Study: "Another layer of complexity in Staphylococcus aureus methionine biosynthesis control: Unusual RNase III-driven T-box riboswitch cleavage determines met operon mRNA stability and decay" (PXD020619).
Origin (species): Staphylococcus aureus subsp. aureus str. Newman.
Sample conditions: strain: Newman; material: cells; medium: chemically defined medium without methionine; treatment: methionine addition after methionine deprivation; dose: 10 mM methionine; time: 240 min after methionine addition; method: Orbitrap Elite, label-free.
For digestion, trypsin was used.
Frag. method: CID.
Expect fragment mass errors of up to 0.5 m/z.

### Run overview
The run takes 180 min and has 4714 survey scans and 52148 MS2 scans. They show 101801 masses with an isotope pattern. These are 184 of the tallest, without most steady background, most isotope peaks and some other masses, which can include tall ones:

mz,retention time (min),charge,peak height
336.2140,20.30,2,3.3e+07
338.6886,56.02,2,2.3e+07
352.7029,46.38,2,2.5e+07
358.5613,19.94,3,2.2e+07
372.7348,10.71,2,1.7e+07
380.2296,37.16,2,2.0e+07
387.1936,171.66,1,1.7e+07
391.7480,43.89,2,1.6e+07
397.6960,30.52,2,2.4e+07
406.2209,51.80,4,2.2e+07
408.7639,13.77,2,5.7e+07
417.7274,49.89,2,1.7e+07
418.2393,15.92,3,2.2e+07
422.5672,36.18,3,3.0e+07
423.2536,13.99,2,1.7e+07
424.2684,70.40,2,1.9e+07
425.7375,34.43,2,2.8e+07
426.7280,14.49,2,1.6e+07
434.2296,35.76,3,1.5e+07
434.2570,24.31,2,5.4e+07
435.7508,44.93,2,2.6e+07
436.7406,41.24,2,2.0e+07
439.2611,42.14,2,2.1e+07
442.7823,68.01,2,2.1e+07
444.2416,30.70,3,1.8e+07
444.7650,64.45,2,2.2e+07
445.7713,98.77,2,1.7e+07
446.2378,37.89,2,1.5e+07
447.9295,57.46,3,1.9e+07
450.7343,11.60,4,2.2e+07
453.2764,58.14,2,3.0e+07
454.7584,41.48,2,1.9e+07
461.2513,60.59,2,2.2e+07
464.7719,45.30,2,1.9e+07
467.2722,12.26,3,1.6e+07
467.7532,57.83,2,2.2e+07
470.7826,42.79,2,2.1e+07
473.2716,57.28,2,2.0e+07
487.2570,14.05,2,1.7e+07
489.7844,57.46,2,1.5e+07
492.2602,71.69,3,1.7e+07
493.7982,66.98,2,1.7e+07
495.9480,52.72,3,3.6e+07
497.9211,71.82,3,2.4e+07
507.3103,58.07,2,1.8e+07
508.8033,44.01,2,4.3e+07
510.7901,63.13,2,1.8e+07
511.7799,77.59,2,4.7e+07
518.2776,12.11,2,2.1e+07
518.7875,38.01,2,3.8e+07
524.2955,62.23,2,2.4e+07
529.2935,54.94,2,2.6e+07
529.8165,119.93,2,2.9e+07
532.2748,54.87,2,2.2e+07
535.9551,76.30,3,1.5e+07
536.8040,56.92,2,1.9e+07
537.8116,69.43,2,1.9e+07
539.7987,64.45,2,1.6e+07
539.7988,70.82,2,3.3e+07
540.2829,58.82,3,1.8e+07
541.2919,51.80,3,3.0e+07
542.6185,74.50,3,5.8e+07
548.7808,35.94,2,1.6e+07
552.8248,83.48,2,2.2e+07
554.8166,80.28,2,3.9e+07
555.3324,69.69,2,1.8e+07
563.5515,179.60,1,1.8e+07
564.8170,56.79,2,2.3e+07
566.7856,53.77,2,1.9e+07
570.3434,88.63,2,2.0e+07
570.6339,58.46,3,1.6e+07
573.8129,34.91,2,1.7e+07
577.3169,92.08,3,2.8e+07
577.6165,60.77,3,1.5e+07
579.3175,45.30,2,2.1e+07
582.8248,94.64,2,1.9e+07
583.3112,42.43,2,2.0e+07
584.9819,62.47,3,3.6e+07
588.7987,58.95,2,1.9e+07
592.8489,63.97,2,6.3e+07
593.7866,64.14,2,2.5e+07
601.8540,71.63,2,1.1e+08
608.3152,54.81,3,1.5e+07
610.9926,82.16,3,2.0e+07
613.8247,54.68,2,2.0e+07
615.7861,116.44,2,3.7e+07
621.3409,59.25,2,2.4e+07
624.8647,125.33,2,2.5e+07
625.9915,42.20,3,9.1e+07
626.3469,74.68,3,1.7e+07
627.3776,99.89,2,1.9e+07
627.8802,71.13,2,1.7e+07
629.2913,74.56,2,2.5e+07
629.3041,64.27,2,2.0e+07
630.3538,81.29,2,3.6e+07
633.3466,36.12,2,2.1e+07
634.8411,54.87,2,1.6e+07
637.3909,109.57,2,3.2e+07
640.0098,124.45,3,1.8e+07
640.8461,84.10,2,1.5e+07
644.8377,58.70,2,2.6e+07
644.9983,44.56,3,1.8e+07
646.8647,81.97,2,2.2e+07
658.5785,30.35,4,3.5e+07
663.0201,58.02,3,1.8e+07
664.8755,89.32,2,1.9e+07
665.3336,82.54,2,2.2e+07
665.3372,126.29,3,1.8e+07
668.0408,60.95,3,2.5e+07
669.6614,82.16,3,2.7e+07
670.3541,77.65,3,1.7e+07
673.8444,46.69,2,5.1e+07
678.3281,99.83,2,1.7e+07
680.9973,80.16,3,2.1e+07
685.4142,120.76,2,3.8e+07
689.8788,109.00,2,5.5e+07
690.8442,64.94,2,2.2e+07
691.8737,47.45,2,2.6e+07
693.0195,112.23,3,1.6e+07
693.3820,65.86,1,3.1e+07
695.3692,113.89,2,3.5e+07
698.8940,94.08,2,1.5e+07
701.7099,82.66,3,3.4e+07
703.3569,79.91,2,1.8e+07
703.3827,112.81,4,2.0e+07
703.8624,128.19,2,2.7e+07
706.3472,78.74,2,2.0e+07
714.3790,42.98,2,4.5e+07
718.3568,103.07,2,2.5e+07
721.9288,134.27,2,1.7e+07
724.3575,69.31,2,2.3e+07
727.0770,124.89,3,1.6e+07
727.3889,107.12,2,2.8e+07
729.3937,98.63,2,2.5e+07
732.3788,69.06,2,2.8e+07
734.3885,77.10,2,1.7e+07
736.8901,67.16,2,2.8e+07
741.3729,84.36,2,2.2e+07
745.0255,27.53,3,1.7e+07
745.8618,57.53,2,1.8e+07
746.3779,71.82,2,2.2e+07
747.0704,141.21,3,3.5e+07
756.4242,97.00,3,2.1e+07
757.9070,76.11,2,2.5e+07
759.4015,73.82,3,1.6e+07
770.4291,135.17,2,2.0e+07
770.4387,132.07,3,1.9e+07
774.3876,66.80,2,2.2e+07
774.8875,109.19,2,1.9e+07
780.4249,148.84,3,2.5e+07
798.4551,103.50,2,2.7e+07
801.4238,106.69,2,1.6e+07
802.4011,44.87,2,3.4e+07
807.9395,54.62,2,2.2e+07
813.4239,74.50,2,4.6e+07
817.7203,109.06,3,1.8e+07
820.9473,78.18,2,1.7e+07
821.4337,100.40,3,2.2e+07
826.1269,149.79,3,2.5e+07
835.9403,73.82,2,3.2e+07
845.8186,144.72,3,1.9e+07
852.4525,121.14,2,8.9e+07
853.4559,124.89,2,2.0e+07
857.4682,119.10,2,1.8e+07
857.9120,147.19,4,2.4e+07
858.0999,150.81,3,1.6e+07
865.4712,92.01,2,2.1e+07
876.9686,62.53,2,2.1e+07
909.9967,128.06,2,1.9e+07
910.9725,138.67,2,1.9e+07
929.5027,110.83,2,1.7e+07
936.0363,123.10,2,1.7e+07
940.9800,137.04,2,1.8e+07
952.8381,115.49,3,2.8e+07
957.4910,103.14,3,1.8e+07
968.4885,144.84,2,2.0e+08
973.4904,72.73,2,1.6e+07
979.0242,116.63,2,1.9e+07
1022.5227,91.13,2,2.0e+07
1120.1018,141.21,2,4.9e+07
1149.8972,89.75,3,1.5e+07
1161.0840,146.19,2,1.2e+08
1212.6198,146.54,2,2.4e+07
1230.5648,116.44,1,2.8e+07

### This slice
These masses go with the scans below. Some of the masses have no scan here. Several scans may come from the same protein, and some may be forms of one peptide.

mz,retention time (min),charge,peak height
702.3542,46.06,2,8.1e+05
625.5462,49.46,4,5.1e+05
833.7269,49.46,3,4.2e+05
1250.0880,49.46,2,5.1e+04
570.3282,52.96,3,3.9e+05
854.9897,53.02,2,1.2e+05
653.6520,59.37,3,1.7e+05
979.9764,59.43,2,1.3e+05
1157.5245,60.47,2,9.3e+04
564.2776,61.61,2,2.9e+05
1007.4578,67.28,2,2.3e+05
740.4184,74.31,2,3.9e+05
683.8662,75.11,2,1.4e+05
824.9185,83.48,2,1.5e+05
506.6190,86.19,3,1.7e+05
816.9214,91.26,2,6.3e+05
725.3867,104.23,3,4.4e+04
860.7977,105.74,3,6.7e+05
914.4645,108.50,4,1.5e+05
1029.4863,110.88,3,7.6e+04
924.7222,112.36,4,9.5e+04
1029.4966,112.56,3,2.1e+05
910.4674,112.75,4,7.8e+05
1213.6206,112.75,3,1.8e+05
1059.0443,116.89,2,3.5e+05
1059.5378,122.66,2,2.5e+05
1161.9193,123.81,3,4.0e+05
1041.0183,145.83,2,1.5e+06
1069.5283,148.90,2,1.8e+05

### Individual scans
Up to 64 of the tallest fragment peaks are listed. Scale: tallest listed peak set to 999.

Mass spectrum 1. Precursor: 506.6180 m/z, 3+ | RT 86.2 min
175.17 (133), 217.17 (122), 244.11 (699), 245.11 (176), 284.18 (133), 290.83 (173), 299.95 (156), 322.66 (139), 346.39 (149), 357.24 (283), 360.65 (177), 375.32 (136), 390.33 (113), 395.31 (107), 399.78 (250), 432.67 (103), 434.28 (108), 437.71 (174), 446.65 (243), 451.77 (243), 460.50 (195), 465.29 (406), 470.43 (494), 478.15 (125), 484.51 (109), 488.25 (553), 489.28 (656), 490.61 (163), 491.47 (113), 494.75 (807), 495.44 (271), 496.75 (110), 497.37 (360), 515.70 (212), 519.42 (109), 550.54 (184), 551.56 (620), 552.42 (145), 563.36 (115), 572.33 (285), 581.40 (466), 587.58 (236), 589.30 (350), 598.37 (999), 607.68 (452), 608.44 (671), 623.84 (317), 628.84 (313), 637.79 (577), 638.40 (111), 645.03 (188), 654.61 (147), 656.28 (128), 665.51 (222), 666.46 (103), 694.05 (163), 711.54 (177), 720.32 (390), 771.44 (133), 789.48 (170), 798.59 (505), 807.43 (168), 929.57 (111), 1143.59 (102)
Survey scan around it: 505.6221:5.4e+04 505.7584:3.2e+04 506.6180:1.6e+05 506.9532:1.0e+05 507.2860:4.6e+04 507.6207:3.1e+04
Sequences that fit:
* MKDTLMSIQIIPK 0.99
Source protein: Uncharacterized protein (NWMN_1200, A0A0H3K8B5)
Assigned peaks: 598.37 y5; 244.11 y2; 637.79 b11(2+); 798.59 y7; 470.43 y4; 581.40 b10(2+); 465.29 y8(2+); 720.32 b6; 589.30 b5; 628.84 b11-H2O(2+); 357.24 y3; 399.78 y7(2+); 451.77 b8-H2O(2+); 360.65 b6(2+); 711.54 y6; 807.43 b7; 694.05 y12(2+); 563.36 y10-H2O(2+); 929.57 y8; 395.31 b7-H2O(2+); 1143.59 y10 or b10-H2O

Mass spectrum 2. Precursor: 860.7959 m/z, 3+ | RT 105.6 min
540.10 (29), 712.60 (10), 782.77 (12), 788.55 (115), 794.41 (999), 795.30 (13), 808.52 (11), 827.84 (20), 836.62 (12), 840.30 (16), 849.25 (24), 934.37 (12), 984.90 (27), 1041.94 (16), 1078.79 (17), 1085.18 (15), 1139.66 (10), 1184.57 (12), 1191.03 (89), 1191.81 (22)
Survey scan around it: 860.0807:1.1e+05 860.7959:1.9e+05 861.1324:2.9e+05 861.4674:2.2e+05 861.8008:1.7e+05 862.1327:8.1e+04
Sequences that fit:
* AEPNSNTNVIDLAYPGVLPVVNKR 0.90
Source protein: Aspartyl/glutamyl-tRNA(Asn/Gln) amidotransferase subunit B (gatB, A6QIC7)
Assigned peaks: 794.41 y22(3+); 788.55 y22-NH3(3+) or y22-H2O(3+); 1191.03 y22(2+); 540.10 y10(2+); 984.90 y18(2+)

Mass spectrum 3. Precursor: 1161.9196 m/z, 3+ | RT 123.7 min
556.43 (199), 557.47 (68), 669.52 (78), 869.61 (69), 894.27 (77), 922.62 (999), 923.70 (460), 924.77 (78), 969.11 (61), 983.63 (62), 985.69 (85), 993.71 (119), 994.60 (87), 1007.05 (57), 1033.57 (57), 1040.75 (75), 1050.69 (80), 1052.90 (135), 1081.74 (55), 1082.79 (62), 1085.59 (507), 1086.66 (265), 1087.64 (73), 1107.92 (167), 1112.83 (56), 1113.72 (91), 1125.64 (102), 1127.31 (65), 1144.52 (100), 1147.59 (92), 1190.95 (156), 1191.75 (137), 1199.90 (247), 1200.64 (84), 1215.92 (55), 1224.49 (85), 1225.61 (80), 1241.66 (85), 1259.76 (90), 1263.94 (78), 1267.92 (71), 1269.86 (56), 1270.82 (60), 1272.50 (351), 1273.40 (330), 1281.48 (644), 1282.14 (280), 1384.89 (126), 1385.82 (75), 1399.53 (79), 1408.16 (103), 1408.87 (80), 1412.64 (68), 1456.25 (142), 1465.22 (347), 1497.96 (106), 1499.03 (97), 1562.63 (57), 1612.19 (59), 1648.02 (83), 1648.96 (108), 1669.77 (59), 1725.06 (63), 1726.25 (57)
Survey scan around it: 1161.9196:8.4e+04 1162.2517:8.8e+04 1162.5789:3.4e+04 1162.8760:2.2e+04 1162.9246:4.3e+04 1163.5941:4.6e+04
Sequences that fit:
* MFSPSPAHFGAEPN[+0.9840]SNTNVIDLAYPGVLPVVNK 0.45
* MFSPSPAHFGAEPNSNTN[+0.9840]VIDLAYPGVLPVVNK 0.20
* MFSPSPAHFGAEPNSN[+0.9840]TNVIDLAYPGVLPVVNK 0.15
The site of the modification is ambiguous.
Source protein: Aspartyl/glutamyl-tRNA(Asn/Gln) amidotransferase subunit B (gatB, A6QIC7)
Assigned peaks, assuming the first: 922.62 y9; 1281.48 b24(2+); 1085.59 y10; 923.70 y9 iso1; 1086.66 y10 iso1; 1199.90 b23(2+); 556.43 y5; 1107.92 b21(2+); 1384.89 y13; 1497.96 y14; 1408.16 b27(2+); 1499.03 y14 iso1; 1259.76 b12; 1241.66 b12-H2O or y24(2+); 1050.69 b20(2+); 669.52 y6; 1385.82 y13 iso1; 557.47 y5 iso1; 1007.05 y19(2+); 1269.86 y12

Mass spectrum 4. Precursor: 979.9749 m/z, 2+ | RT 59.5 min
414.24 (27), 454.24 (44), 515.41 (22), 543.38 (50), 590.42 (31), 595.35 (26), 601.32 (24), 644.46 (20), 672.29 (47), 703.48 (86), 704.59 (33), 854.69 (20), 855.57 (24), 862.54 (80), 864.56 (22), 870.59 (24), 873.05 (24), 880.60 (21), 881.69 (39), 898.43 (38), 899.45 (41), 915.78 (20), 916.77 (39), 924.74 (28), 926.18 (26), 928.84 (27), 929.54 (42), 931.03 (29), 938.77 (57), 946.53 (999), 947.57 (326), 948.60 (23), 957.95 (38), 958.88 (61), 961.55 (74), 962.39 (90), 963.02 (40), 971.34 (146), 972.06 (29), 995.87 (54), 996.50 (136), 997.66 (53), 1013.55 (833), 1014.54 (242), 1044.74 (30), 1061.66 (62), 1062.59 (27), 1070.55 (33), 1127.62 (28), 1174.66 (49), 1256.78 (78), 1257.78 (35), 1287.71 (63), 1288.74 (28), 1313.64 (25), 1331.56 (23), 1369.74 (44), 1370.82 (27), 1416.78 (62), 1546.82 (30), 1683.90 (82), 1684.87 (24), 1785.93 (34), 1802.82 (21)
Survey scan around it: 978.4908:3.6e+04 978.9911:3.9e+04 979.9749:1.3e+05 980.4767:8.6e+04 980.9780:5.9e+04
Sequences that fit:
* RQEEELLN[+0.9840]GGEIGQETR 0.99
Source protein: Aspartyl/glutamyl-tRNA(Asn/Gln) amidotransferase subunit B (gatB, A6QIC7)
Assigned peaks: 946.53 y9; 1013.55 b8; 947.57 y9 iso1; 1014.54 b8 iso1; 971.34 p-H2O(2+); 996.50 b8-NH3; 703.48 y6; 1683.90 b15; 1256.78 b11; 1287.71 y12; 1061.66 y10; 1416.78 y13; 997.66 b8-NH3 iso1; 543.38 b4; 1174.66 y11; 672.29 b5; 1369.74 b12; 929.54 y9-NH3; 898.43 b7; 1257.78 b11 iso1; 1785.93 y16-NH3; 704.59 y6 iso1; 1070.55 b9; 590.42 y5; 1127.62 b10; 1288.74 y12 iso1; 1062.59 y10 iso1; 1370.82 b12 iso1; 414.24 b3; 870.59 a7; 1684.87 b15 iso1; 880.60 b7-H2O

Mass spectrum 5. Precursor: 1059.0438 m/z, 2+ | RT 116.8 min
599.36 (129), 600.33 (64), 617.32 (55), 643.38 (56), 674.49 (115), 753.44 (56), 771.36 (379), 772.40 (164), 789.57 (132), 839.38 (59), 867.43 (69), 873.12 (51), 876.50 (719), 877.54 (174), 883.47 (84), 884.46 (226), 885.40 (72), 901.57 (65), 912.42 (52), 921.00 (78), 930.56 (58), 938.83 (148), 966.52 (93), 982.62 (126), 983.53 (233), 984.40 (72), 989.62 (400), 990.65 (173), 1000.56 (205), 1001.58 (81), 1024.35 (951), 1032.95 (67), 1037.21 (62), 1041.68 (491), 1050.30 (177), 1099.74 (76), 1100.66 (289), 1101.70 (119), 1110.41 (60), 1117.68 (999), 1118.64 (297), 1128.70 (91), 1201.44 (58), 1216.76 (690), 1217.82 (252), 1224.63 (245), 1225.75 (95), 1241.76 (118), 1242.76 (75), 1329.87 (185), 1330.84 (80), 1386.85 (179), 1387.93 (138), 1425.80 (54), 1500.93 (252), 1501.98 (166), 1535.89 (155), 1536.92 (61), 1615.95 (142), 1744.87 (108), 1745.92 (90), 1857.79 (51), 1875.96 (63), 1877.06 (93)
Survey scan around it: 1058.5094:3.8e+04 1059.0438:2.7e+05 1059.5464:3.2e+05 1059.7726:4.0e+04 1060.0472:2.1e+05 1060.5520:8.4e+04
Sequences that fit:
* QIMEDNGLVQISDEATLLK 0.99
Source protein: Aspartyl/glutamyl-tRNA(Asn/Gln) amidotransferase subunit B (gatB, A6QIC7)
Assigned peaks: 1117.68 y10; 876.50 y8; 1216.76 y11; 989.62 y9; 771.36 b7-NH3; 1118.64 y10 iso1; 1100.66 y10-NH3 or a10; 1217.82 y11 iso1; 1500.93 y14; 1224.63 b11-NH3; 983.53 b9-NH3; 884.46 b8-NH3; 1000.56 b9; 1329.87 y12; 1386.85 y13; 1050.30 p-H2O(2+); 877.54 y8 iso1; 990.65 y9 iso1; 1501.98 y14 iso1; 772.40 b7-NH3 iso1; 938.83 y17(2+); 1615.95 y15; 1387.93 y13 iso1; 789.57 y7; 599.36 b5-H2O; 982.62 b9-H2O; 1241.76 b11; 674.49 y6; 1744.87 b16; 1225.75 b11-NH3 iso1; 1128.70 b10; 1745.92 b16 iso1; 883.47 b8-H2O; 1001.58 b9 iso1; 1330.84 y12 iso1; 1099.74 y10-H2O; 1242.76 b11 iso1; 885.40 b8-NH3 iso1; 984.40 b9-NH3 iso1; 901.57 b8; 1875.96 y17; 617.32 b5; 1425.80 b13-H2O; 873.12 y16(2+)

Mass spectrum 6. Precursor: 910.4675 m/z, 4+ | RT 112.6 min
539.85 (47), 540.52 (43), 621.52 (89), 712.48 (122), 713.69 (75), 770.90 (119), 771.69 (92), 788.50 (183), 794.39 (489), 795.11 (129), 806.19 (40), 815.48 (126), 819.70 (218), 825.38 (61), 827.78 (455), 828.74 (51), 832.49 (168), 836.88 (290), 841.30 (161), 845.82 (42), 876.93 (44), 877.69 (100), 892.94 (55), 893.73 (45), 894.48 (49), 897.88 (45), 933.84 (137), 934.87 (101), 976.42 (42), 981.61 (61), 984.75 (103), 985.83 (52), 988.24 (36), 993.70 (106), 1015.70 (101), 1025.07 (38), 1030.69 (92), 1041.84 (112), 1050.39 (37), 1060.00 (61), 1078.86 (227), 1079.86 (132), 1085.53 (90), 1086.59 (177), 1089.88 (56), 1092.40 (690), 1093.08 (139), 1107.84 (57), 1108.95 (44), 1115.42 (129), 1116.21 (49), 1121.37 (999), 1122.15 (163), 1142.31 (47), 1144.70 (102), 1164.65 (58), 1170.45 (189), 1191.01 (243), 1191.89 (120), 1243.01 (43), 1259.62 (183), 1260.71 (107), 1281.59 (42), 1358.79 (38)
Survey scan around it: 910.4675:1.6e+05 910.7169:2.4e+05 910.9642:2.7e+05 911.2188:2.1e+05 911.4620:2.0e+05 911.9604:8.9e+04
Sequences that fit:
* MFSPSPAHFGAEPNSNTNVIDLAYPGVLPVVNKR 0.99
Source protein: Aspartyl/glutamyl-tRNA(Asn/Gln) amidotransferase subunit B (gatB, A6QIC7)
Assigned peaks: 1121.37 y32(3+); 1092.40 y31(3+); 794.39 y22(3+); 827.78 y15(2+); 1078.86 y10; 1259.62 b12; 1079.86 y10 iso1; 712.48 y6; 1041.84 y19(2+); 1260.71 b12 iso1; 993.70 b19(2+); 984.75 y18(2+) or b19-H2O(2+); 1030.69 y29(3+); 1085.53 y20(2+); 621.52 y11(2+) or b12-H2O(2+); 981.61 y9; 1107.84 b21(2+); 1142.31 y21(2+); 539.85 y10(2+)

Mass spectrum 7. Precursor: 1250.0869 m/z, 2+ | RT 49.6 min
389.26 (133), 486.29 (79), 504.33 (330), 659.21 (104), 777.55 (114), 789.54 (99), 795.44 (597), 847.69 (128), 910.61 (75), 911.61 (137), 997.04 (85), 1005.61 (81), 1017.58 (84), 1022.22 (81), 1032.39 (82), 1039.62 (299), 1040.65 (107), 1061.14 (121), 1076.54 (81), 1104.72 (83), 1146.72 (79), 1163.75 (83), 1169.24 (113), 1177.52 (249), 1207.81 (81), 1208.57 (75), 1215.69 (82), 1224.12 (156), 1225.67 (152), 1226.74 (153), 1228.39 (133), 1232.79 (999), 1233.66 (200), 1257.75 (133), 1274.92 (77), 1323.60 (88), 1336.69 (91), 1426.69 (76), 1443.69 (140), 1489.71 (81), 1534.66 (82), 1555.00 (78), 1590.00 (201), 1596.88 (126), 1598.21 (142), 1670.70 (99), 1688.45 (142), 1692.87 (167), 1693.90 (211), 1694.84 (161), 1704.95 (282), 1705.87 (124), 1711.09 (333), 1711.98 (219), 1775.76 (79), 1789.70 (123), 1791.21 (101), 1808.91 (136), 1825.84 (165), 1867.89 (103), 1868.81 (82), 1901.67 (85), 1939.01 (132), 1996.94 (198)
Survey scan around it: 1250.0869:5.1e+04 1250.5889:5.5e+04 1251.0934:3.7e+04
Sequences that fit:
* FVNEALDNNEQSVEDYKN[+0.9840]GKGK 0.95
Source protein: Aspartyl/glutamyl-tRNA(Asn/Gln) amidotransferase subunit B (gatB, A6QIC7)
Assigned peaks: 795.44 y7; 1711.09 y15; 504.33 y5; 1039.62 y9; 1704.95 b15; 1711.98 y15 iso1; 1693.90 y15-NH3; 1590.00 b14; 1692.87 y15-H2O; 1825.84 y16; 1694.84 y15-NH3 iso1; 1225.67 y11; 1443.69 b13-NH3; 1808.91 y16-NH3; 1257.75 b11-NH3; 389.26 y4; 1939.01 y17; 1596.88 y14; 1705.87 b15 iso1; 777.55 y7-H2O; 1040.65 y9 iso1; 1867.89 b16; 789.54 b7; 1336.69 y12-NH3; 1017.58 b9; 1868.81 b16 iso1; 1005.61 y18(2+); 486.29 y5-H2O; 1146.72 b10; 1274.92 b11; 910.61 y8

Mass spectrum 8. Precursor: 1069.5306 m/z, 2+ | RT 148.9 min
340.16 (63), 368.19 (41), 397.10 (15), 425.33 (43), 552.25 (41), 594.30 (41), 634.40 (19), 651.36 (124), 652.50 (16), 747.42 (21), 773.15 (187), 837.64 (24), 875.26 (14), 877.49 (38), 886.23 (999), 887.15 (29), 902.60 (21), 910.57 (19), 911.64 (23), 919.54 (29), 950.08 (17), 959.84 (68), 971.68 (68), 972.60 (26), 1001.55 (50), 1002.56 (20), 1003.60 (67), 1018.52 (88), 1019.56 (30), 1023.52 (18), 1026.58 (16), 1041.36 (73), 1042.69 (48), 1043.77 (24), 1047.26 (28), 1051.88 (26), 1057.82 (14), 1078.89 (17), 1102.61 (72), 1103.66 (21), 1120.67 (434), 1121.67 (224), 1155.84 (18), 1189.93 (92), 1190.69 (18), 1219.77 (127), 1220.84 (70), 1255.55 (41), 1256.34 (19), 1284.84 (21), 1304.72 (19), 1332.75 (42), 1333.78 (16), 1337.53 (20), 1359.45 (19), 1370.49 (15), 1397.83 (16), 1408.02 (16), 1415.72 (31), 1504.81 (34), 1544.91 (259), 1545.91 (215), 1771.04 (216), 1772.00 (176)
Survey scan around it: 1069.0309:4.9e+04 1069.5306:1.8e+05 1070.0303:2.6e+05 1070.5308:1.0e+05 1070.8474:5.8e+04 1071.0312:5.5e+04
Sequences that fit:
* [+57.0215]-YFPEPDIVPLYIDDAWK 0.85
Source protein: Aspartyl/glutamyl-tRNA(Asn/Gln) amidotransferase subunit B (gatB, A6QIC7)
Assigned peaks: 886.23 y15(2+); 1120.67 y9; 1544.91 y13; 1121.67 y9 iso1; 1771.04 y15; 1545.91 y13 iso1; 773.15 y13(2+); 1772.00 y15 iso1; 1219.77 y10; 1018.52 b8; 1102.61 y9-H2O; 1220.84 y10 iso1; 959.84 y16(2+); 340.16 a2; 1001.55 b8-NH3; 1332.75 y11; 368.19 b2; 594.30 b4; 1504.81 b12; 1019.56 b8 iso1; 919.54 b7; 837.64 y14(2+); 747.42 y6; 1002.56 b8-NH3 iso1; 634.40 y5; 910.57 y7; 1333.78 y11 iso1

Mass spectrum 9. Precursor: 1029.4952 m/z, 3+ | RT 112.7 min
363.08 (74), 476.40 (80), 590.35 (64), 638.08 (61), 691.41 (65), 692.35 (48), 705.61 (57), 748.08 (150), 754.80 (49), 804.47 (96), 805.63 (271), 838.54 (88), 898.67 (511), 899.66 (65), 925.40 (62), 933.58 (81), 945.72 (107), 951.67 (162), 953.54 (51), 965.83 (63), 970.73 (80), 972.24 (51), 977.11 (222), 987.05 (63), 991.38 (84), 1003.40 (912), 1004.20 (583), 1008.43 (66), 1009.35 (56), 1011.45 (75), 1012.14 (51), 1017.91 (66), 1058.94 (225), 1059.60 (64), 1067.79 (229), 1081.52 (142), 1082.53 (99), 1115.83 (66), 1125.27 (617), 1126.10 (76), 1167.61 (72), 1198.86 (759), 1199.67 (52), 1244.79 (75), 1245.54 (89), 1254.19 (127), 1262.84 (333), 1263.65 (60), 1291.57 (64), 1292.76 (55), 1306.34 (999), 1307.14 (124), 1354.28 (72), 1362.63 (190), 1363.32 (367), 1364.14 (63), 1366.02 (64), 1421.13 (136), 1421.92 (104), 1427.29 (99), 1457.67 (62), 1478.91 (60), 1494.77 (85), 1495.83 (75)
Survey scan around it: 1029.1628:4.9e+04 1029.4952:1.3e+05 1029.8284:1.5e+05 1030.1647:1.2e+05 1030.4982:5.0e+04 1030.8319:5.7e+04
Sequences that fit:
* AYQISQFDQPIGEN[+0.9840]GYIDIEVDGETKR 0.90
Source protein: Aspartyl/glutamyl-tRNA(Asn/Gln) amidotransferase subunit B (gatB, A6QIC7)
Assigned peaks: 1306.34 y23(2+); 1003.40 y18(2+); 1198.86 y21(2+); 1125.27 y20(2+); 898.67 y16(2+); 1262.84 y22(2+); 805.63 y14(2+); 1067.79 y19(2+); 1058.94 y19-H2O(2+) or y19-NH3(2+); 1362.63 y24(2+); 951.67 y25(3+); 748.08 y13(2+); 1081.52 b9; 1082.53 b9 iso1; 804.47 y7; 838.54 b7; 1494.77 y13; 933.58 y8; 476.40 b4; 1495.83 y13 iso1; 363.08 b3; 691.41 b6; 590.35 y5; 1291.57 b11; 925.40 a8; 638.08 y11(2+); 1292.76 b11 iso1; 953.54 b8; 1012.14 b18-H2O(2+)

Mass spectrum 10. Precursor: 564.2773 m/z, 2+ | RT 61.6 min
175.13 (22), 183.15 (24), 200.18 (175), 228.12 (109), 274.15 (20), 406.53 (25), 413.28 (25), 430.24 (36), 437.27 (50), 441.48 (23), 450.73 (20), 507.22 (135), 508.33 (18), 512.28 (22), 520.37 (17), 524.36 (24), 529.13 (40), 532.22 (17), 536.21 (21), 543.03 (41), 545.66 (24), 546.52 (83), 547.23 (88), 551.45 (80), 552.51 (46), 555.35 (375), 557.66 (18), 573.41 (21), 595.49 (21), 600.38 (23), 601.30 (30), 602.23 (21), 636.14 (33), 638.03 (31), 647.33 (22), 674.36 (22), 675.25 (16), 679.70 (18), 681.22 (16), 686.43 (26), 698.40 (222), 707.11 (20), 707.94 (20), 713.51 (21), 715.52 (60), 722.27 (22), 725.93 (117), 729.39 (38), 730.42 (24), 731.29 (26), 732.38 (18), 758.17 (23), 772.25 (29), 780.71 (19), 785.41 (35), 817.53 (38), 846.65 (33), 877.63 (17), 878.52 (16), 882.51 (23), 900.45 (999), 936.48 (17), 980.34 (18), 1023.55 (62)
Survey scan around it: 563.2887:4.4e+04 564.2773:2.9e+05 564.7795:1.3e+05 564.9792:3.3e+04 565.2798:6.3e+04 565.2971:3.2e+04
Sequences that fit:
* NLN[+0.9840]SFNYVR 0.99
Source protein: Aspartyl/glutamyl-tRNA(Asn/Gln) amidotransferase subunit B (gatB, A6QIC7)
Assigned peaks: 900.45 y7; 555.35 p-H2O(2+); 698.40 y5; 200.18 a2; 507.22 y8(2+); 228.12 b2; 551.45 y4; 437.27 y3; 430.24 b4; 785.41 y6; 413.28 b4-NH3; 882.51 y7-H2O; 175.13 y1; 674.36 b6-NH3; 450.73 y7(2+); 936.48 b8-NH3

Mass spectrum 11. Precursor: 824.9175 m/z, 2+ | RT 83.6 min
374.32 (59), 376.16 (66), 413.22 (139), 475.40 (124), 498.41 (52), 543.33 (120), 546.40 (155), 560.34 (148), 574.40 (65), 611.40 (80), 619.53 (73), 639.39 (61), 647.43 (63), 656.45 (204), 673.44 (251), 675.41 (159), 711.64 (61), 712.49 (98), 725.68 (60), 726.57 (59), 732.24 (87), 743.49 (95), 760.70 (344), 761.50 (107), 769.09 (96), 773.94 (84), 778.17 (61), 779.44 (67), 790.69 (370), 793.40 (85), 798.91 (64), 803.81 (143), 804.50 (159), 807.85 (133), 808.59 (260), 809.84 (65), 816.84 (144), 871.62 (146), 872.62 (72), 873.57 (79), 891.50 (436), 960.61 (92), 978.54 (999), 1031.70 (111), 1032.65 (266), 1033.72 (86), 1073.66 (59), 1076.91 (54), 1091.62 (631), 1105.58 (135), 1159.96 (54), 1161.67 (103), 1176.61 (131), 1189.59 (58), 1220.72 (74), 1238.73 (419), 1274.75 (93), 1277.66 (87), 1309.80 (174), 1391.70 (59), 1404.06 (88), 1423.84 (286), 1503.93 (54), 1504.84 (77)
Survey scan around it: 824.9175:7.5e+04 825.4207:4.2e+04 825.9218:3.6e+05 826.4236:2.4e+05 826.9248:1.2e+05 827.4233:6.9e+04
Sequences that fit:
* M[+15.9949]VELEC[+57.0215]PSIISQVK 0.90
Source protein: Uncharacterized protein (NWMN_1200, A0A0H3K8B5)
Assigned peaks: 871.62 y8; 1031.70 y9; 872.62 y8 iso1; 376.16 b3; 574.40 y5; 778.17 b6; 374.32 y3

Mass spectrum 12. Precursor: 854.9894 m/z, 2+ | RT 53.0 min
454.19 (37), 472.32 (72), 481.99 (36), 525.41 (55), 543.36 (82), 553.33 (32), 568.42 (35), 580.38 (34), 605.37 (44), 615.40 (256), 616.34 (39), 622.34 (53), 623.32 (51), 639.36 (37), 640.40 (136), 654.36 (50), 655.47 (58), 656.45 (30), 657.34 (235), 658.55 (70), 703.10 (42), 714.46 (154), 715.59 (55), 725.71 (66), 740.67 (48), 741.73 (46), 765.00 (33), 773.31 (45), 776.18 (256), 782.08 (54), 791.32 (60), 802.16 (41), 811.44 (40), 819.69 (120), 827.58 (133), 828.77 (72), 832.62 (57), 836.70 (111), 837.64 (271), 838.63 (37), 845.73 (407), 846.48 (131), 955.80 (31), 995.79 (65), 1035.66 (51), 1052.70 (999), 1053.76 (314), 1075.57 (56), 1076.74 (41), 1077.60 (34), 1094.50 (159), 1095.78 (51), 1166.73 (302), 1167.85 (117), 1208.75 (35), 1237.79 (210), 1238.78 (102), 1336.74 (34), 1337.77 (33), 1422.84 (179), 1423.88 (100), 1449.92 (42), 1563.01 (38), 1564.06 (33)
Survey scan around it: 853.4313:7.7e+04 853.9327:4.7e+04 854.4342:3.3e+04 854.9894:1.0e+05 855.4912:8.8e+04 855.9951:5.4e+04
Sequences that fit:
* ASKGQANPQLVNQLLK 0.99
Source protein: Aspartyl/glutamyl-tRNA(Asn/Gln) amidotransferase subunit B (gatB, A6QIC7)
Assigned peaks: 1052.70 y9; 845.73 p-H2O(2+); 1053.76 y9 iso1; 1166.73 y10; 776.18 y14(2+); 615.40 y5; 657.34 b7; 1237.79 y11; 1422.84 y13; 1094.50 b11; 714.46 y6; 640.40 b7-NH3; 827.58 y7; 819.69 y15(2+); 1167.85 y10 iso1; 1238.78 y11 iso1; 1423.88 y13 iso1; 543.36 b6; 472.32 b5; 828.77 y7 iso1; 715.59 y6 iso1; 525.41 b6-H2O; 1035.66 y9-NH3; 1449.92 b14; 616.34 y5 iso1; 1563.01 b15; 639.36 b7-H2O; 454.19 b5-H2O; 1208.75 b12; 1336.74 b13; 1564.06 b15 iso1; 1337.77 b13 iso1

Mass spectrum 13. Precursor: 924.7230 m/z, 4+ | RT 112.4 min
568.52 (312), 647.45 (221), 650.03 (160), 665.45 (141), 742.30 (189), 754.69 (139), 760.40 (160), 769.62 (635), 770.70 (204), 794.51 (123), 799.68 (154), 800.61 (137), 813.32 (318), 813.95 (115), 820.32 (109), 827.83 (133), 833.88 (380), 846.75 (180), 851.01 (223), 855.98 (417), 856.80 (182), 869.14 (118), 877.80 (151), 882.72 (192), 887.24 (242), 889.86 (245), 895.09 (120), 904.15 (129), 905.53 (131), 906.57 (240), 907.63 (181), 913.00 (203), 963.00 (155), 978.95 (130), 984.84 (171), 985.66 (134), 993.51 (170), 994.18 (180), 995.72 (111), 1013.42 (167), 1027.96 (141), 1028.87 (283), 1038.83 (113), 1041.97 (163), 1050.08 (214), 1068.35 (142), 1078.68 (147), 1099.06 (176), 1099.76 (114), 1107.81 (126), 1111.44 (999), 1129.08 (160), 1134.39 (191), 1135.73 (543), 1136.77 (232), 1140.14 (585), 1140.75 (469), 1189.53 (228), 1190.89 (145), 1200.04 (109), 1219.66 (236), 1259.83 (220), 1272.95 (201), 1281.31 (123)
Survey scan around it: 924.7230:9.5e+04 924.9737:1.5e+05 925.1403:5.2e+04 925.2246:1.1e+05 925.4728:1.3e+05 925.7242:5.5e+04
Sequences that fit:
* MFSPSPAHFGAEPNSNTNVIDLAYPGVLPVVNK[+57.0215]R 0.35
Source protein: Aspartyl/glutamyl-tRNA(Asn/Gln) amidotransferase subunit B (gatB, A6QIC7), if the peptide is right
Assigned peaks: 769.62 y6; 1140.14 y32(3+); 1135.73 y10; 813.32 y22(3+); 568.52 y10(2+); 887.24 b17(2+); 1136.77 y10 iso1; 647.45 b6; 770.70 y6 iso1; 882.72 y7; 993.51 b19(2+); 1013.42 y18(2+); 1107.81 b21(2+); 1281.31 b24(2+); 1038.83 y9

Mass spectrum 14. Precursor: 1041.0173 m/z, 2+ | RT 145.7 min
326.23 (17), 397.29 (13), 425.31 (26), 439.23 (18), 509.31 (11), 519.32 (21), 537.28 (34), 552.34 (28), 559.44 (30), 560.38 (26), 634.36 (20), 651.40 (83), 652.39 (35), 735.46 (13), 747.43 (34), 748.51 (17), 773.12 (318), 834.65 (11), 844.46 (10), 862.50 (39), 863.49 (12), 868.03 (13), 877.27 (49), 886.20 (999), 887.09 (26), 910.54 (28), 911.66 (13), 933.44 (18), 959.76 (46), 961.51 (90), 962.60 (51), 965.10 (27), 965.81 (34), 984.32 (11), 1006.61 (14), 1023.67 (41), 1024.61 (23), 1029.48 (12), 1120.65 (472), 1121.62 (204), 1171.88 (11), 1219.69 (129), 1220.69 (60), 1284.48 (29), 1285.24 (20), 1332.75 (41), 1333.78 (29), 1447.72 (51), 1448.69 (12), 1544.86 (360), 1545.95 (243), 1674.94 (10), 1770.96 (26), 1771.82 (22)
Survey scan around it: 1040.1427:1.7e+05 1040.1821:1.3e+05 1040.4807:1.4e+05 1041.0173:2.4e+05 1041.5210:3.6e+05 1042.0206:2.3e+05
Against scan 8, this peptide measures about 57.03 Da lighter. The peaks in common include that scan's y9, y10, y11, y13, y13(2+), y15, y15(2+) and y16(2+). Shifted by that mass: scan 8's b4 to 537.28, b7 to 862.50, b8 to 961.51.
Sequences that fit:
* YFPEPDIVPLYIDDAWK 0.99
Source protein: Aspartyl/glutamyl-tRNA(Asn/Gln) amidotransferase subunit B (gatB, A6QIC7)
Assigned peaks: 886.20 y15(2+); 1120.65 y9; 1544.86 y13; 773.12 y13(2+); 1545.95 y13 iso1; 1121.62 y9 iso1; 1219.69 y10; 961.51 b8; 1220.69 y10 iso1; 962.60 b8 iso1; 959.76 y16(2+); 1332.75 y11; 1023.67 y8; 862.50 b7; 537.28 b4; 747.43 y6; 1333.78 y11 iso1; 910.54 y7; 1770.96 y15; 1024.61 y8 iso1; 1771.82 y15 iso1; 748.51 y6 iso1; 911.66 y7 iso1; 863.49 b7 iso1; 844.46 b7-H2O

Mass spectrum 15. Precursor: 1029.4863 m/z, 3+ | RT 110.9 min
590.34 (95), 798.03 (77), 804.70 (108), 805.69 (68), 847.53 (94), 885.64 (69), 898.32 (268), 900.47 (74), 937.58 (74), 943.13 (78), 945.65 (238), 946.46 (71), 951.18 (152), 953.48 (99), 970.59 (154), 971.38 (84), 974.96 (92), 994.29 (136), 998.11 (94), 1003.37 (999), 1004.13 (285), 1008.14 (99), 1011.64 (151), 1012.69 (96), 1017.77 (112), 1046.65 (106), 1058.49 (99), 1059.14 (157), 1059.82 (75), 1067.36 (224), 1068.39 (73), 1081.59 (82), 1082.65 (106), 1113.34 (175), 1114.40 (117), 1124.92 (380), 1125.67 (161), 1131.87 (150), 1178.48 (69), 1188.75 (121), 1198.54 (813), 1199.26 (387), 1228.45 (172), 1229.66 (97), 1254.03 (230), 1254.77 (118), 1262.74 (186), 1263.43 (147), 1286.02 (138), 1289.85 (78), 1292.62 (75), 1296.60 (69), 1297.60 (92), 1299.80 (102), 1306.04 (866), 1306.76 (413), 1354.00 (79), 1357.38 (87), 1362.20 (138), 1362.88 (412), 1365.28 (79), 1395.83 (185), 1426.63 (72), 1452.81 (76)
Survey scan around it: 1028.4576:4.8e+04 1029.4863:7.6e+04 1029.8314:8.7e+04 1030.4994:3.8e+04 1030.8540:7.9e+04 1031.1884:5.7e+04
Same precursor as scan 9, but 2 min earlier. Shared peaks include that scan's b9, y5, y18(2+), y20(2+), y21(2+), y22(2+), y23(2+) and y24(2+).
Sequences that fit:
* AYQISQFDQPIGEN[+0.9840]GYIDIEVDGETKR 0.95
Source protein: Aspartyl/glutamyl-tRNA(Asn/Gln) amidotransferase subunit B (gatB, A6QIC7)
Assigned peaks: 1003.37 y18(2+); 1306.04 y23(2+); 1198.54 y21(2+); 1362.88 y24(2+); 1124.92 y20(2+); 1262.74 y22(2+); 1046.65 y9; 953.48 b8; 590.34 y5; 1081.59 b9; 1426.63 y25(2+); 1178.48 b10

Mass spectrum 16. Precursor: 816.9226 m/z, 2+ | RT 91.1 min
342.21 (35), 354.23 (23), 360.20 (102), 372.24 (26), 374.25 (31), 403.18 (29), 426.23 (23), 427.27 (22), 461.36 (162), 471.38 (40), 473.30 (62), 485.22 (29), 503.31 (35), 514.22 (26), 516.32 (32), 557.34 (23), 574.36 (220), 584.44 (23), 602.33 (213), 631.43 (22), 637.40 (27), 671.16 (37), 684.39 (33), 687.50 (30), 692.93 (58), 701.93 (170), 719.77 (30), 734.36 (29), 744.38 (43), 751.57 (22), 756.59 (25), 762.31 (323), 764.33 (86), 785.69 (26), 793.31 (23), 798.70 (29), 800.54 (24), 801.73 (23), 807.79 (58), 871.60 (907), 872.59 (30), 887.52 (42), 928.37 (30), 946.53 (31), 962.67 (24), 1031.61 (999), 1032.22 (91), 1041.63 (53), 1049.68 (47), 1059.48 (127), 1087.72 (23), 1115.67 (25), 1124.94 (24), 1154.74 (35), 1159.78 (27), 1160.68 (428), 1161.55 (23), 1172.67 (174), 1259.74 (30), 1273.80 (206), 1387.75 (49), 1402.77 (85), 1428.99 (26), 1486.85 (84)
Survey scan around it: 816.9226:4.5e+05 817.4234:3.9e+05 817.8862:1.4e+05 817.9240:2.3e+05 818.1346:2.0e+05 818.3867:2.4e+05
Relative to scan 11, the neutral mass is about 15.99 Da lighter. Shared peaks include scan 11's y3, y8 and y9. Moved by the same mass: scan 11's b3 to 360.20, b6 to 762.31.
Sequences that fit:
* MVELEC[+57.0215]PSIISQVK 0.99
Source protein: Uncharacterized protein (NWMN_1200, A0A0H3K8B5)
Assigned peaks: 1031.61 y9; 871.60 y8; 1160.68 y10; 762.31 b6; 574.36 y5 or a5; 602.33 b5; 1273.80 y11; 1172.67 b10; 701.93 y12(2+); 461.36 y4; 1059.48 b9; 360.20 b3; 1402.77 y12; 1486.85 b13; 473.30 b4; 1041.63 b9-H2O; 1387.75 b12; 744.38 b6-H2O; 342.21 b3-H2O; 1154.74 b10-H2O; 516.32 y9(2+); 374.25 y3; 946.53 b8; 872.59 y8 iso1; 928.37 b8-H2O; 687.50 y6; 1259.74 b11; 734.36 a6; 637.40 y11(2+); 756.59 y7-H2O; 1161.55 y10 iso1; 584.44 b5-H2O; 557.34 y5-NH3; 751.57 y13(2+)

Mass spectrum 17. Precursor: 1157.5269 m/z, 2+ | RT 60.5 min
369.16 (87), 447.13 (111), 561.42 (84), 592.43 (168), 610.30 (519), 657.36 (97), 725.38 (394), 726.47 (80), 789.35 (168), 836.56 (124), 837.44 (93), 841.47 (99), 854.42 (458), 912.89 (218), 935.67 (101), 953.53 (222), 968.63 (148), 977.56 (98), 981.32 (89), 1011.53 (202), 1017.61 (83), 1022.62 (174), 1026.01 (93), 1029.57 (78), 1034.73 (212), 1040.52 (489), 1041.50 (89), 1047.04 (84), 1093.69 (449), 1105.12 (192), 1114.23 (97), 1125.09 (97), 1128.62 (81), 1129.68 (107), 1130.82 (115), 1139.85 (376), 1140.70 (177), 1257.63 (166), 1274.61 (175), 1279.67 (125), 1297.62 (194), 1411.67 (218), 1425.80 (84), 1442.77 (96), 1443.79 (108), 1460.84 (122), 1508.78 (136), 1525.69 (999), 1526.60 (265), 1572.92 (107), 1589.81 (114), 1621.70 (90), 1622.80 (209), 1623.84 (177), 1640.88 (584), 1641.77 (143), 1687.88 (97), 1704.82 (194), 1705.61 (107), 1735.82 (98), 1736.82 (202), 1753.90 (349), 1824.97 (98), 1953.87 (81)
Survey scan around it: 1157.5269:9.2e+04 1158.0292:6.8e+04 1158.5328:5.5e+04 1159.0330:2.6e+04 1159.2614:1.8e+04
Relative to scan 7, the neutral mass is about 185.12 Da lighter. The peaks in common include that scan's b7, b9, b11, b14 and b15. Moved by the same mass: that scan's y7 to 610.30 (y5 here), y8 to 725.38 (y6 here), y9 to 854.42 (y7 here), y11 to 1040.52 (y9 here), y14 to 1411.67 (y12 here).
Sequences that fit:
* FVNEALDNNEQSVEDYKN[+0.9840]GK 0.90
Source protein: Aspartyl/glutamyl-tRNA(Asn/Gln) amidotransferase subunit B (gatB, A6QIC7)
Assigned peaks: 1525.69 y13; 1640.88 y14; 610.30 y5; 1040.52 y9; 854.42 y7; 725.38 y6; 1753.90 y15; 1526.60 y13 iso1; 953.53 y8; 912.89 y16(2+); 1411.67 y12; 1034.73 y18(2+); 1622.80 y14-H2O; 1736.82 y15-NH3; 1704.82 b15; 1297.62 y11; 1623.84 y14-H2O iso1; 1274.61 b11; 592.43 y5-H2O; 789.35 b7; 1257.63 b11-NH3; 968.63 y17-H2O(2+); 1641.77 y14 iso1; 1508.78 y13-NH3; 1279.67 y11-H2O; 1460.84 b13; 1589.81 b14; 977.56 y17(2+); 1824.97 y16; 1735.82 y15-H2O; 657.36 b6-NH3; 1442.77 b13-H2O; 1041.50 y9 iso1; 561.42 b5; 1017.61 b9; 1953.87 y17; 1128.62 b10-H2O; 726.47 y6 iso1

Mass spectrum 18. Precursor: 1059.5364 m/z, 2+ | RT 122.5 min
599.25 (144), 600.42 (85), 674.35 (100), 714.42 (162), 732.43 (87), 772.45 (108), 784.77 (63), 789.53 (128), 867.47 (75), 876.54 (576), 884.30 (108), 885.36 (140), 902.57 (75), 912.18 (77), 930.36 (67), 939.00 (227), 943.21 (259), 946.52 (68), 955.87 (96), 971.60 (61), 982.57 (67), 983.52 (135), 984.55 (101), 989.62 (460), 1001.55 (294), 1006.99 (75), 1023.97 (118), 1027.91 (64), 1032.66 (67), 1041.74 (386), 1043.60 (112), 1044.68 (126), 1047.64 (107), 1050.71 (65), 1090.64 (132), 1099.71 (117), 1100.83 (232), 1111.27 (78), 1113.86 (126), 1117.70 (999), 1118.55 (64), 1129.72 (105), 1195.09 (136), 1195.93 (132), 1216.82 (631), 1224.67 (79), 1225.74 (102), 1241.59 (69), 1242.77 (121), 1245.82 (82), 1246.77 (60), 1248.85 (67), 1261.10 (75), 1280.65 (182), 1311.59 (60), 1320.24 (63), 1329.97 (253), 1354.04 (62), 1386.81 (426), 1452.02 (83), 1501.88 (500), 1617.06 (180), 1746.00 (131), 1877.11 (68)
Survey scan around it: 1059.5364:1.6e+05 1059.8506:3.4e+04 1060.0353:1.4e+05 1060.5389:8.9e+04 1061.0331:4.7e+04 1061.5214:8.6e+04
Against scan 5, this peptide measures about 0.99 Da heavier. Shared peaks include that scan's y7, y8, y9, y10, y11, y12, y13 and y17(2+).
Sequences that fit:
* QIMEDN[+0.9840]GLVQISDEATLLK 0.99
Source protein: Aspartyl/glutamyl-tRNA(Asn/Gln) amidotransferase subunit B (gatB, A6QIC7)
Assigned peaks: 1117.70 y10; 1216.82 y11; 876.54 y8; 1501.88 y14; 989.62 y9; 1386.81 y13; 1001.55 b9; 1329.97 y12; 939.00 y17(2+); 1617.06 y15; 714.42 b6-H2O; 599.25 b5-H2O; 885.36 b8-NH3; 983.52 b9-H2O; 1746.00 y16; 789.53 y7; 1242.77 b11; 1099.71 y10-H2O; 772.45 b7-NH3 or y7-NH3; 1129.72 b10; 1225.74 b11-NH3; 732.43 b6; 1224.67 b11-H2O; 902.57 b8; 1877.11 y17; 1050.71 p-H2O(2+); 1118.55 y10 iso1; 971.60 y9-H2O; 1311.59 b12-H2O

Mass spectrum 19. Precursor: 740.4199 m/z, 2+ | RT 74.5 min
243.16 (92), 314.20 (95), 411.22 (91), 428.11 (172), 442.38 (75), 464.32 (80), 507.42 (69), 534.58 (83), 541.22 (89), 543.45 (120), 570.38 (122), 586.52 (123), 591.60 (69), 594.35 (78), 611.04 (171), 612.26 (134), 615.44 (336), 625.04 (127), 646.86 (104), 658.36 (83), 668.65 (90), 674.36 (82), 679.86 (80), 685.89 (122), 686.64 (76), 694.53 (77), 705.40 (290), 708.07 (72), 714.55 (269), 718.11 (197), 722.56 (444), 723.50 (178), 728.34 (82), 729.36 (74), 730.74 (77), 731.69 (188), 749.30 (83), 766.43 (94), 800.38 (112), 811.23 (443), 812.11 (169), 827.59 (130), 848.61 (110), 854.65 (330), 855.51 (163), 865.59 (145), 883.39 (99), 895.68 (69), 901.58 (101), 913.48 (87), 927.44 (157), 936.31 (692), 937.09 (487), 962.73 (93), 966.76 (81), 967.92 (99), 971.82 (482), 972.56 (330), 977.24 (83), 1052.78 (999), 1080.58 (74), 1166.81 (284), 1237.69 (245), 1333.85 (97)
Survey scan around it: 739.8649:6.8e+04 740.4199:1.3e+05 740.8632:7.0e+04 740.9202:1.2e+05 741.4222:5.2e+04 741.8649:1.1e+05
Sequences that fit:
* [+57.0215]-GQANPQLVNQLLK 0.50
Source protein: Aspartyl/glutamyl-tRNA(Asn/Gln) amidotransferase subunit B (gatB, A6QIC7), if the peptide is right
Assigned peaks: 1052.78 y9; 615.44 y5; 1166.81 y10; 714.55 y6; 1237.69 y11; 731.69 p-H2O(2+); 428.11 b4; 865.59 b8; 827.59 y7; 848.61 b8-NH3; 1333.85 b12; 314.20 b3; 766.43 b7; 243.16 b2; 411.22 b4-NH3; 749.30 b7-NH3; 507.42 b5-H2O

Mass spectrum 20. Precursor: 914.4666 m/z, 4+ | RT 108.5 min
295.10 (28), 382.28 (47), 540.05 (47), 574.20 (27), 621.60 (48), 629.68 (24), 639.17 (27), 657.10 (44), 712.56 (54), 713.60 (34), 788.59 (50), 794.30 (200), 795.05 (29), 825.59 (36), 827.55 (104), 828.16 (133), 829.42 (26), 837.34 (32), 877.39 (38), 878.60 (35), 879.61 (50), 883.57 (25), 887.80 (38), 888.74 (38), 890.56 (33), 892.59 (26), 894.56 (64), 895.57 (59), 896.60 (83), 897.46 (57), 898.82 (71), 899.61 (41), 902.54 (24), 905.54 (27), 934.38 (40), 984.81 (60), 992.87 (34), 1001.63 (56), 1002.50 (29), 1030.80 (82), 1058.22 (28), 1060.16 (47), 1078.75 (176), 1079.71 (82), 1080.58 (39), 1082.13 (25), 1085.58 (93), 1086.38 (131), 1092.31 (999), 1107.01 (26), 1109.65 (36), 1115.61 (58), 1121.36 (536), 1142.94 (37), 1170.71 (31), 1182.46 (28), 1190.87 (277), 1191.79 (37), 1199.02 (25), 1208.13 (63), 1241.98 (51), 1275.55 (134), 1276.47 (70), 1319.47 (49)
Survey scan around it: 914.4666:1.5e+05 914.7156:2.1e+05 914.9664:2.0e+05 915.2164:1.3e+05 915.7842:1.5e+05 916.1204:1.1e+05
Compared with scan 6, this peptide measures about 16.00 Da heavier. The peaks in common include scan 6's y6, y10, y15(2+), y20(2+), y22(3+), y29(3+), y31(3+) and y32(3+). Moved by the same mass: that scan's b12 to 1275.55.
Sequences that fit:
* M[+15.9949]FSPSPAHFGAEPNSNTNVIDLAYPGVLPVVNKR 0.99
Source protein: Aspartyl/glutamyl-tRNA(Asn/Gln) amidotransferase subunit B (gatB, A6QIC7)
Assigned peaks: 1092.31 y31(3+); 1121.36 y32(3+); 1190.87 y22(2+); 794.30 y22(3+); 1078.75 y10; 1275.55 b12; 1086.38 y31-H2O(3+) or y31-NH3(3+); 827.55 y15(2+); 1085.58 y20(2+); 1079.71 y10 iso1; 1030.80 y29(3+); 1276.47 b12 iso1; 984.81 y18(2+); 712.56 y6; 1241.98 y11; 1319.47 y25(2+); 382.28 b3; 825.59 y7; 1058.22 b20(2+); 295.10 b2

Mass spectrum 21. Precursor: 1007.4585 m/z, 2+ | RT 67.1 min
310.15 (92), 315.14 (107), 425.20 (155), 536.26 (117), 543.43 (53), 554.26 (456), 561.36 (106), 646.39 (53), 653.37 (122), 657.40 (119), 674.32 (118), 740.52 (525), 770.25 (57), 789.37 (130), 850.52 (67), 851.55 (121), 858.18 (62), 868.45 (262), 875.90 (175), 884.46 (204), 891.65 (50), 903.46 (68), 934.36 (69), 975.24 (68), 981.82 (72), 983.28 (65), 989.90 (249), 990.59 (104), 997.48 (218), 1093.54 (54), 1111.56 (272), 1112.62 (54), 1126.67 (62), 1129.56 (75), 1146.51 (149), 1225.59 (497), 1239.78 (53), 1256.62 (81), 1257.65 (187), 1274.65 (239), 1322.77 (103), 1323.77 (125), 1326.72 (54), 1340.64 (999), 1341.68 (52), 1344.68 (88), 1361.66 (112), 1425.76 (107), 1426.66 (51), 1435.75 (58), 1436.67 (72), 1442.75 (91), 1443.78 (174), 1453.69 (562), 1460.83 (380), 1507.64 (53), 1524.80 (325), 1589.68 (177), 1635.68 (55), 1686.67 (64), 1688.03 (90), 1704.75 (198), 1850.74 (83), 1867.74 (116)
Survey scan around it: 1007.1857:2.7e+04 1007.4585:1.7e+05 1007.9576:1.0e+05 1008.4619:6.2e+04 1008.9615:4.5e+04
Against scan 17, this peptide measures about 300.14 Da lighter. Shared peaks include scan 17's b5, b7, b11, b13, b14 and b15. Shifted by that mass: scan 17's y5 to 310.15 (y2 here), y6 to 425.20 (y3 here), y7 to 554.26 (y4 here), y8 to 653.37 (y5 here), y9 to 740.52 (y6 here).
Sequences that fit:
* FVNEALDNNEQSVEDYK 0.99
Source protein: Aspartyl/glutamyl-tRNA(Asn/Gln) amidotransferase subunit B (gatB, A6QIC7)
Assigned peaks: 1340.64 y11; 1453.69 y12; 740.52 y6; 1225.59 y10; 554.26 y4; 1460.83 b13; 1524.80 y13; 1111.56 y9; 868.45 y7; 1274.65 b11; 997.48 y8; 884.46 y15(2+); 1704.75 b15; 1257.65 b11-NH3; 1589.68 b14; 425.20 y3; 1146.51 b10; 789.37 b7; 653.37 y5; 657.40 b6-NH3; 674.32 b6; 536.26 y4-H2O; 1867.74 b16; 1361.66 b12; 561.36 b5; 310.15 y2; 1442.75 b13-H2O; 1344.68 b12-NH3; 1850.74 b16-NH3; 1256.62 b11-H2O; 1129.56 b10-NH3; 1436.67 y12-NH3; 903.46 b8; 850.52 y7-H2O; 1686.67 b15-H2O; 1435.75 y12-H2O; 1635.68 y14-H2O; 1112.62 y9 iso1; 1093.54 y9-H2O; 646.39 a6; 543.43 b5-H2O; 1507.64 y13-NH3; 1341.68 y11 iso1

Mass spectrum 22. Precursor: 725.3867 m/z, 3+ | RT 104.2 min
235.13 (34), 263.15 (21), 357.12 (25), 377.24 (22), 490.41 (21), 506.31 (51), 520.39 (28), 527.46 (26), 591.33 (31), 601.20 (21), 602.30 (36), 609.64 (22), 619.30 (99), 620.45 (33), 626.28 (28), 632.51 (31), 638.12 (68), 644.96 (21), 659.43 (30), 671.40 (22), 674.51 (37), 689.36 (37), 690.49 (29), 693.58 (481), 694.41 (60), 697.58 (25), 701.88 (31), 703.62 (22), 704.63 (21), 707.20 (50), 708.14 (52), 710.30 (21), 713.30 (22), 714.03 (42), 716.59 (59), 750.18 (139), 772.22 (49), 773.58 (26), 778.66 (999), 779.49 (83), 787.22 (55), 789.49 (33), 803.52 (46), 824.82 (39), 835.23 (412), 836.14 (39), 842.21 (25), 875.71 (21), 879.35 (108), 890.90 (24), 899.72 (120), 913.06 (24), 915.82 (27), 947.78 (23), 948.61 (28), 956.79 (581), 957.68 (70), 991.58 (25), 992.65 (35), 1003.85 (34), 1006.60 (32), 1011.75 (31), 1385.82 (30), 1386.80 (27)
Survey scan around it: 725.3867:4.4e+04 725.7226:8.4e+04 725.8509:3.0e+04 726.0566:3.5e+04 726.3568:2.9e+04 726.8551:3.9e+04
Sequences that fit:
* YVNELGLPAYDAH[+57.0215]VLTLTK 0.50
* YVNELGLPAYD[+57.0215]AHVLTLTK 0.15
* YVNELGLPAYDAHVLTLTK[+57.0215] 0.05
The site of the modification is ambiguous.
Source protein: Aspartyl/glutamyl-tRNA(Asn/Gln) amidotransferase subunit B (gatB, A6QIC7), if the peptide is right
Assigned peaks, assuming the first: 778.66 y14(2+); 956.79 y17(2+); 693.58 y12(2+); 835.23 y15(2+); 750.18 y13(2+); 899.72 y16(2+); 619.30 b5; 506.31 b4; 674.51 y6; 602.30 b5-NH3; 235.13 a2; 789.49 b7; 620.45 b5 iso1; 1385.82 y12; 659.43 b6-NH3; 1386.80 y12 iso1; 377.24 b3; 263.15 b2

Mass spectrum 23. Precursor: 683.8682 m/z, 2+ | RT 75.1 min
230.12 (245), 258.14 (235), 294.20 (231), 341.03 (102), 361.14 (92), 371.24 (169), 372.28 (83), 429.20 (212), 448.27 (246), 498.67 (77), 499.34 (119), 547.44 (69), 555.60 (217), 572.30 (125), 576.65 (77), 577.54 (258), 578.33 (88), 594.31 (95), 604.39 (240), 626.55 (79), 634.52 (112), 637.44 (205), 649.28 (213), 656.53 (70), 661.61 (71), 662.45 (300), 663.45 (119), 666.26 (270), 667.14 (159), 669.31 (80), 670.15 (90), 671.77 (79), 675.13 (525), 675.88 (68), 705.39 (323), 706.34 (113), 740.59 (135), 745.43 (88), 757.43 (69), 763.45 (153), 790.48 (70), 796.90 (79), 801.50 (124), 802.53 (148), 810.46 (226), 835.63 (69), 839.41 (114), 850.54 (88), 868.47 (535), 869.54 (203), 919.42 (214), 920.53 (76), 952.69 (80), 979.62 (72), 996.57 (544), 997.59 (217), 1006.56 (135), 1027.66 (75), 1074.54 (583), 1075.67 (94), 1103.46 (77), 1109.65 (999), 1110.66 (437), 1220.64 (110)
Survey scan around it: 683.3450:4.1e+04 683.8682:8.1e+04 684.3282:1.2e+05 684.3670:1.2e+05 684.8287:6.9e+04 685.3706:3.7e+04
Sequences that fit:
* [+57.0215]-SIIQYTGVSDVK 0.65
Source protein: Aspartyl/glutamyl-tRNA(Asn/Gln) amidotransferase subunit B (gatB, A6QIC7), if the peptide is right
Assigned peaks: 1109.65 y10; 996.57 y9; 868.47 y8; 675.13 p-H2O(2+); 1110.66 y10 iso1; 705.39 y7; 662.45 b5; 448.27 y4; 230.12 a2; 604.39 y6; 258.14 b2; 555.60 y10(2+); 997.59 y9 iso1; 919.42 b8; 869.54 y8 iso1; 371.24 b3; 763.45 b6; 802.53 b7-H2O; 1006.56 b9; 499.34 b4; 663.45 b5 iso1; 706.34 y7 iso1; 1220.64 b11; 361.14 y3; 745.43 b6-H2O; 1103.46 b10-H2O; 498.67 y9(2+); 920.53 b8 iso1; 979.62 y9-NH3; 547.44 y5

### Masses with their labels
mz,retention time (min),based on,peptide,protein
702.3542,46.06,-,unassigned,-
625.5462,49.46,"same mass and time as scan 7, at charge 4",FVNEALDNNEQSVEDYKN[+0.9840]GKGK,gatB
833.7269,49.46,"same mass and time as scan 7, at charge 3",FVNEALDNNEQSVEDYKN[+0.9840]GKGK,gatB
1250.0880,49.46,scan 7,FVNEALDNNEQSVEDYKN[+0.9840]GKGK,gatB
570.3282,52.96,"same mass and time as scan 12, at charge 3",ASKGQANPQLVNQLLK,gatB
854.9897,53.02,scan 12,ASKGQANPQLVNQLLK,gatB
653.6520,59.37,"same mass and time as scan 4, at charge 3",RQEEELLN[+0.9840]GGEIGQETR,gatB
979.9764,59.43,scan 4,RQEEELLN[+0.9840]GGEIGQETR,gatB
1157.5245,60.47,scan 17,FVNEALDNNEQSVEDYKN[+0.9840]GK,gatB
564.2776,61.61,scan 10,NLN[+0.9840]SFNYVR,gatB
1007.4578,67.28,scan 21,FVNEALDNNEQSVEDYK,gatB
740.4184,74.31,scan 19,[+57.0215]-GQANPQLVNQLLK (only a guess),"gatB, if the peptide is right"
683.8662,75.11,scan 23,[+57.0215]-SIIQYTGVSDVK (uncertain),"gatB, if the peptide is right"
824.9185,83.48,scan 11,M[+15.9949]VELEC[+57.0215]PSIISQVK,Uncharacterized protein (A0A0H3K8B5)
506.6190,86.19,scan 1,MKDTLMSIQIIPK,Uncharacterized protein (A0A0H3K8B5)
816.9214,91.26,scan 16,MVELEC[+57.0215]PSIISQVK,Uncharacterized protein (A0A0H3K8B5)
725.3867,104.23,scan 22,YVNELGLPAYDAH[+57.0215]VLTLTK (only a guess),"gatB, if the peptide is right"
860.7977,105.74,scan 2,AEPNSNTNVIDLAYPGVLPVVNKR,gatB
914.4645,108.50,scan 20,M[+15.9949]FSPSPAHFGAEPNSNTNVIDLAYPGVLPVVNKR,gatB
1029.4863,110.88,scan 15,AYQISQFDQPIGEN[+0.9840]GYIDIEVDGETKR,gatB
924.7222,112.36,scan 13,MFSPSPAHFGAEPNSNTNVIDLAYPGVLPVVNK[+57.0215]R (only a guess),"gatB, if the peptide is right"
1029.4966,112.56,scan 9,AYQISQFDQPIGEN[+0.9840]GYIDIEVDGETKR,gatB
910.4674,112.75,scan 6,MFSPSPAHFGAEPNSNTNVIDLAYPGVLPVVNKR,gatB
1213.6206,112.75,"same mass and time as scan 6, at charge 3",MFSPSPAHFGAEPNSNTNVIDLAYPGVLPVVNKR,gatB
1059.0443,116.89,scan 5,QIMEDNGLVQISDEATLLK,gatB
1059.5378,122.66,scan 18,QIMEDN[+0.9840]GLVQISDEATLLK,gatB
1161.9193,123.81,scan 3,MFSPSPAHFGAEPN[+0.9840]SNTNVIDLAYPGVLPVVNK (site uncertain),gatB
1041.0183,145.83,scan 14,YFPEPDIVPLYIDDAWK,gatB
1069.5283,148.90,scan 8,[+57.0215]-YFPEPDIVPLYIDDAWK,gatB

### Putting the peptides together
- Scans 1, 11 and 16: 2 peptides of Uncharacterized protein (NWMN_1200, A0A0H3K8B5). These scans cover residues 1-13 and 65-78 of its 97 residues.
- Scans 2, 3, 4, 5, 6, 7, 8, 9, 10, 12, 14, 15, 17, 18, 20 and 21: 12 peptides of Aspartyl/glutamyl-tRNA(Asn/Gln) amidotransferase subunit B (gatB, A6QIC7). These scans cover residues 21-54, 89-115, 213-221, 230-246, 269-285, 402-442 and 454-469 of its 475 residues. Scans 13, 19, 22 and 23 may belong here too.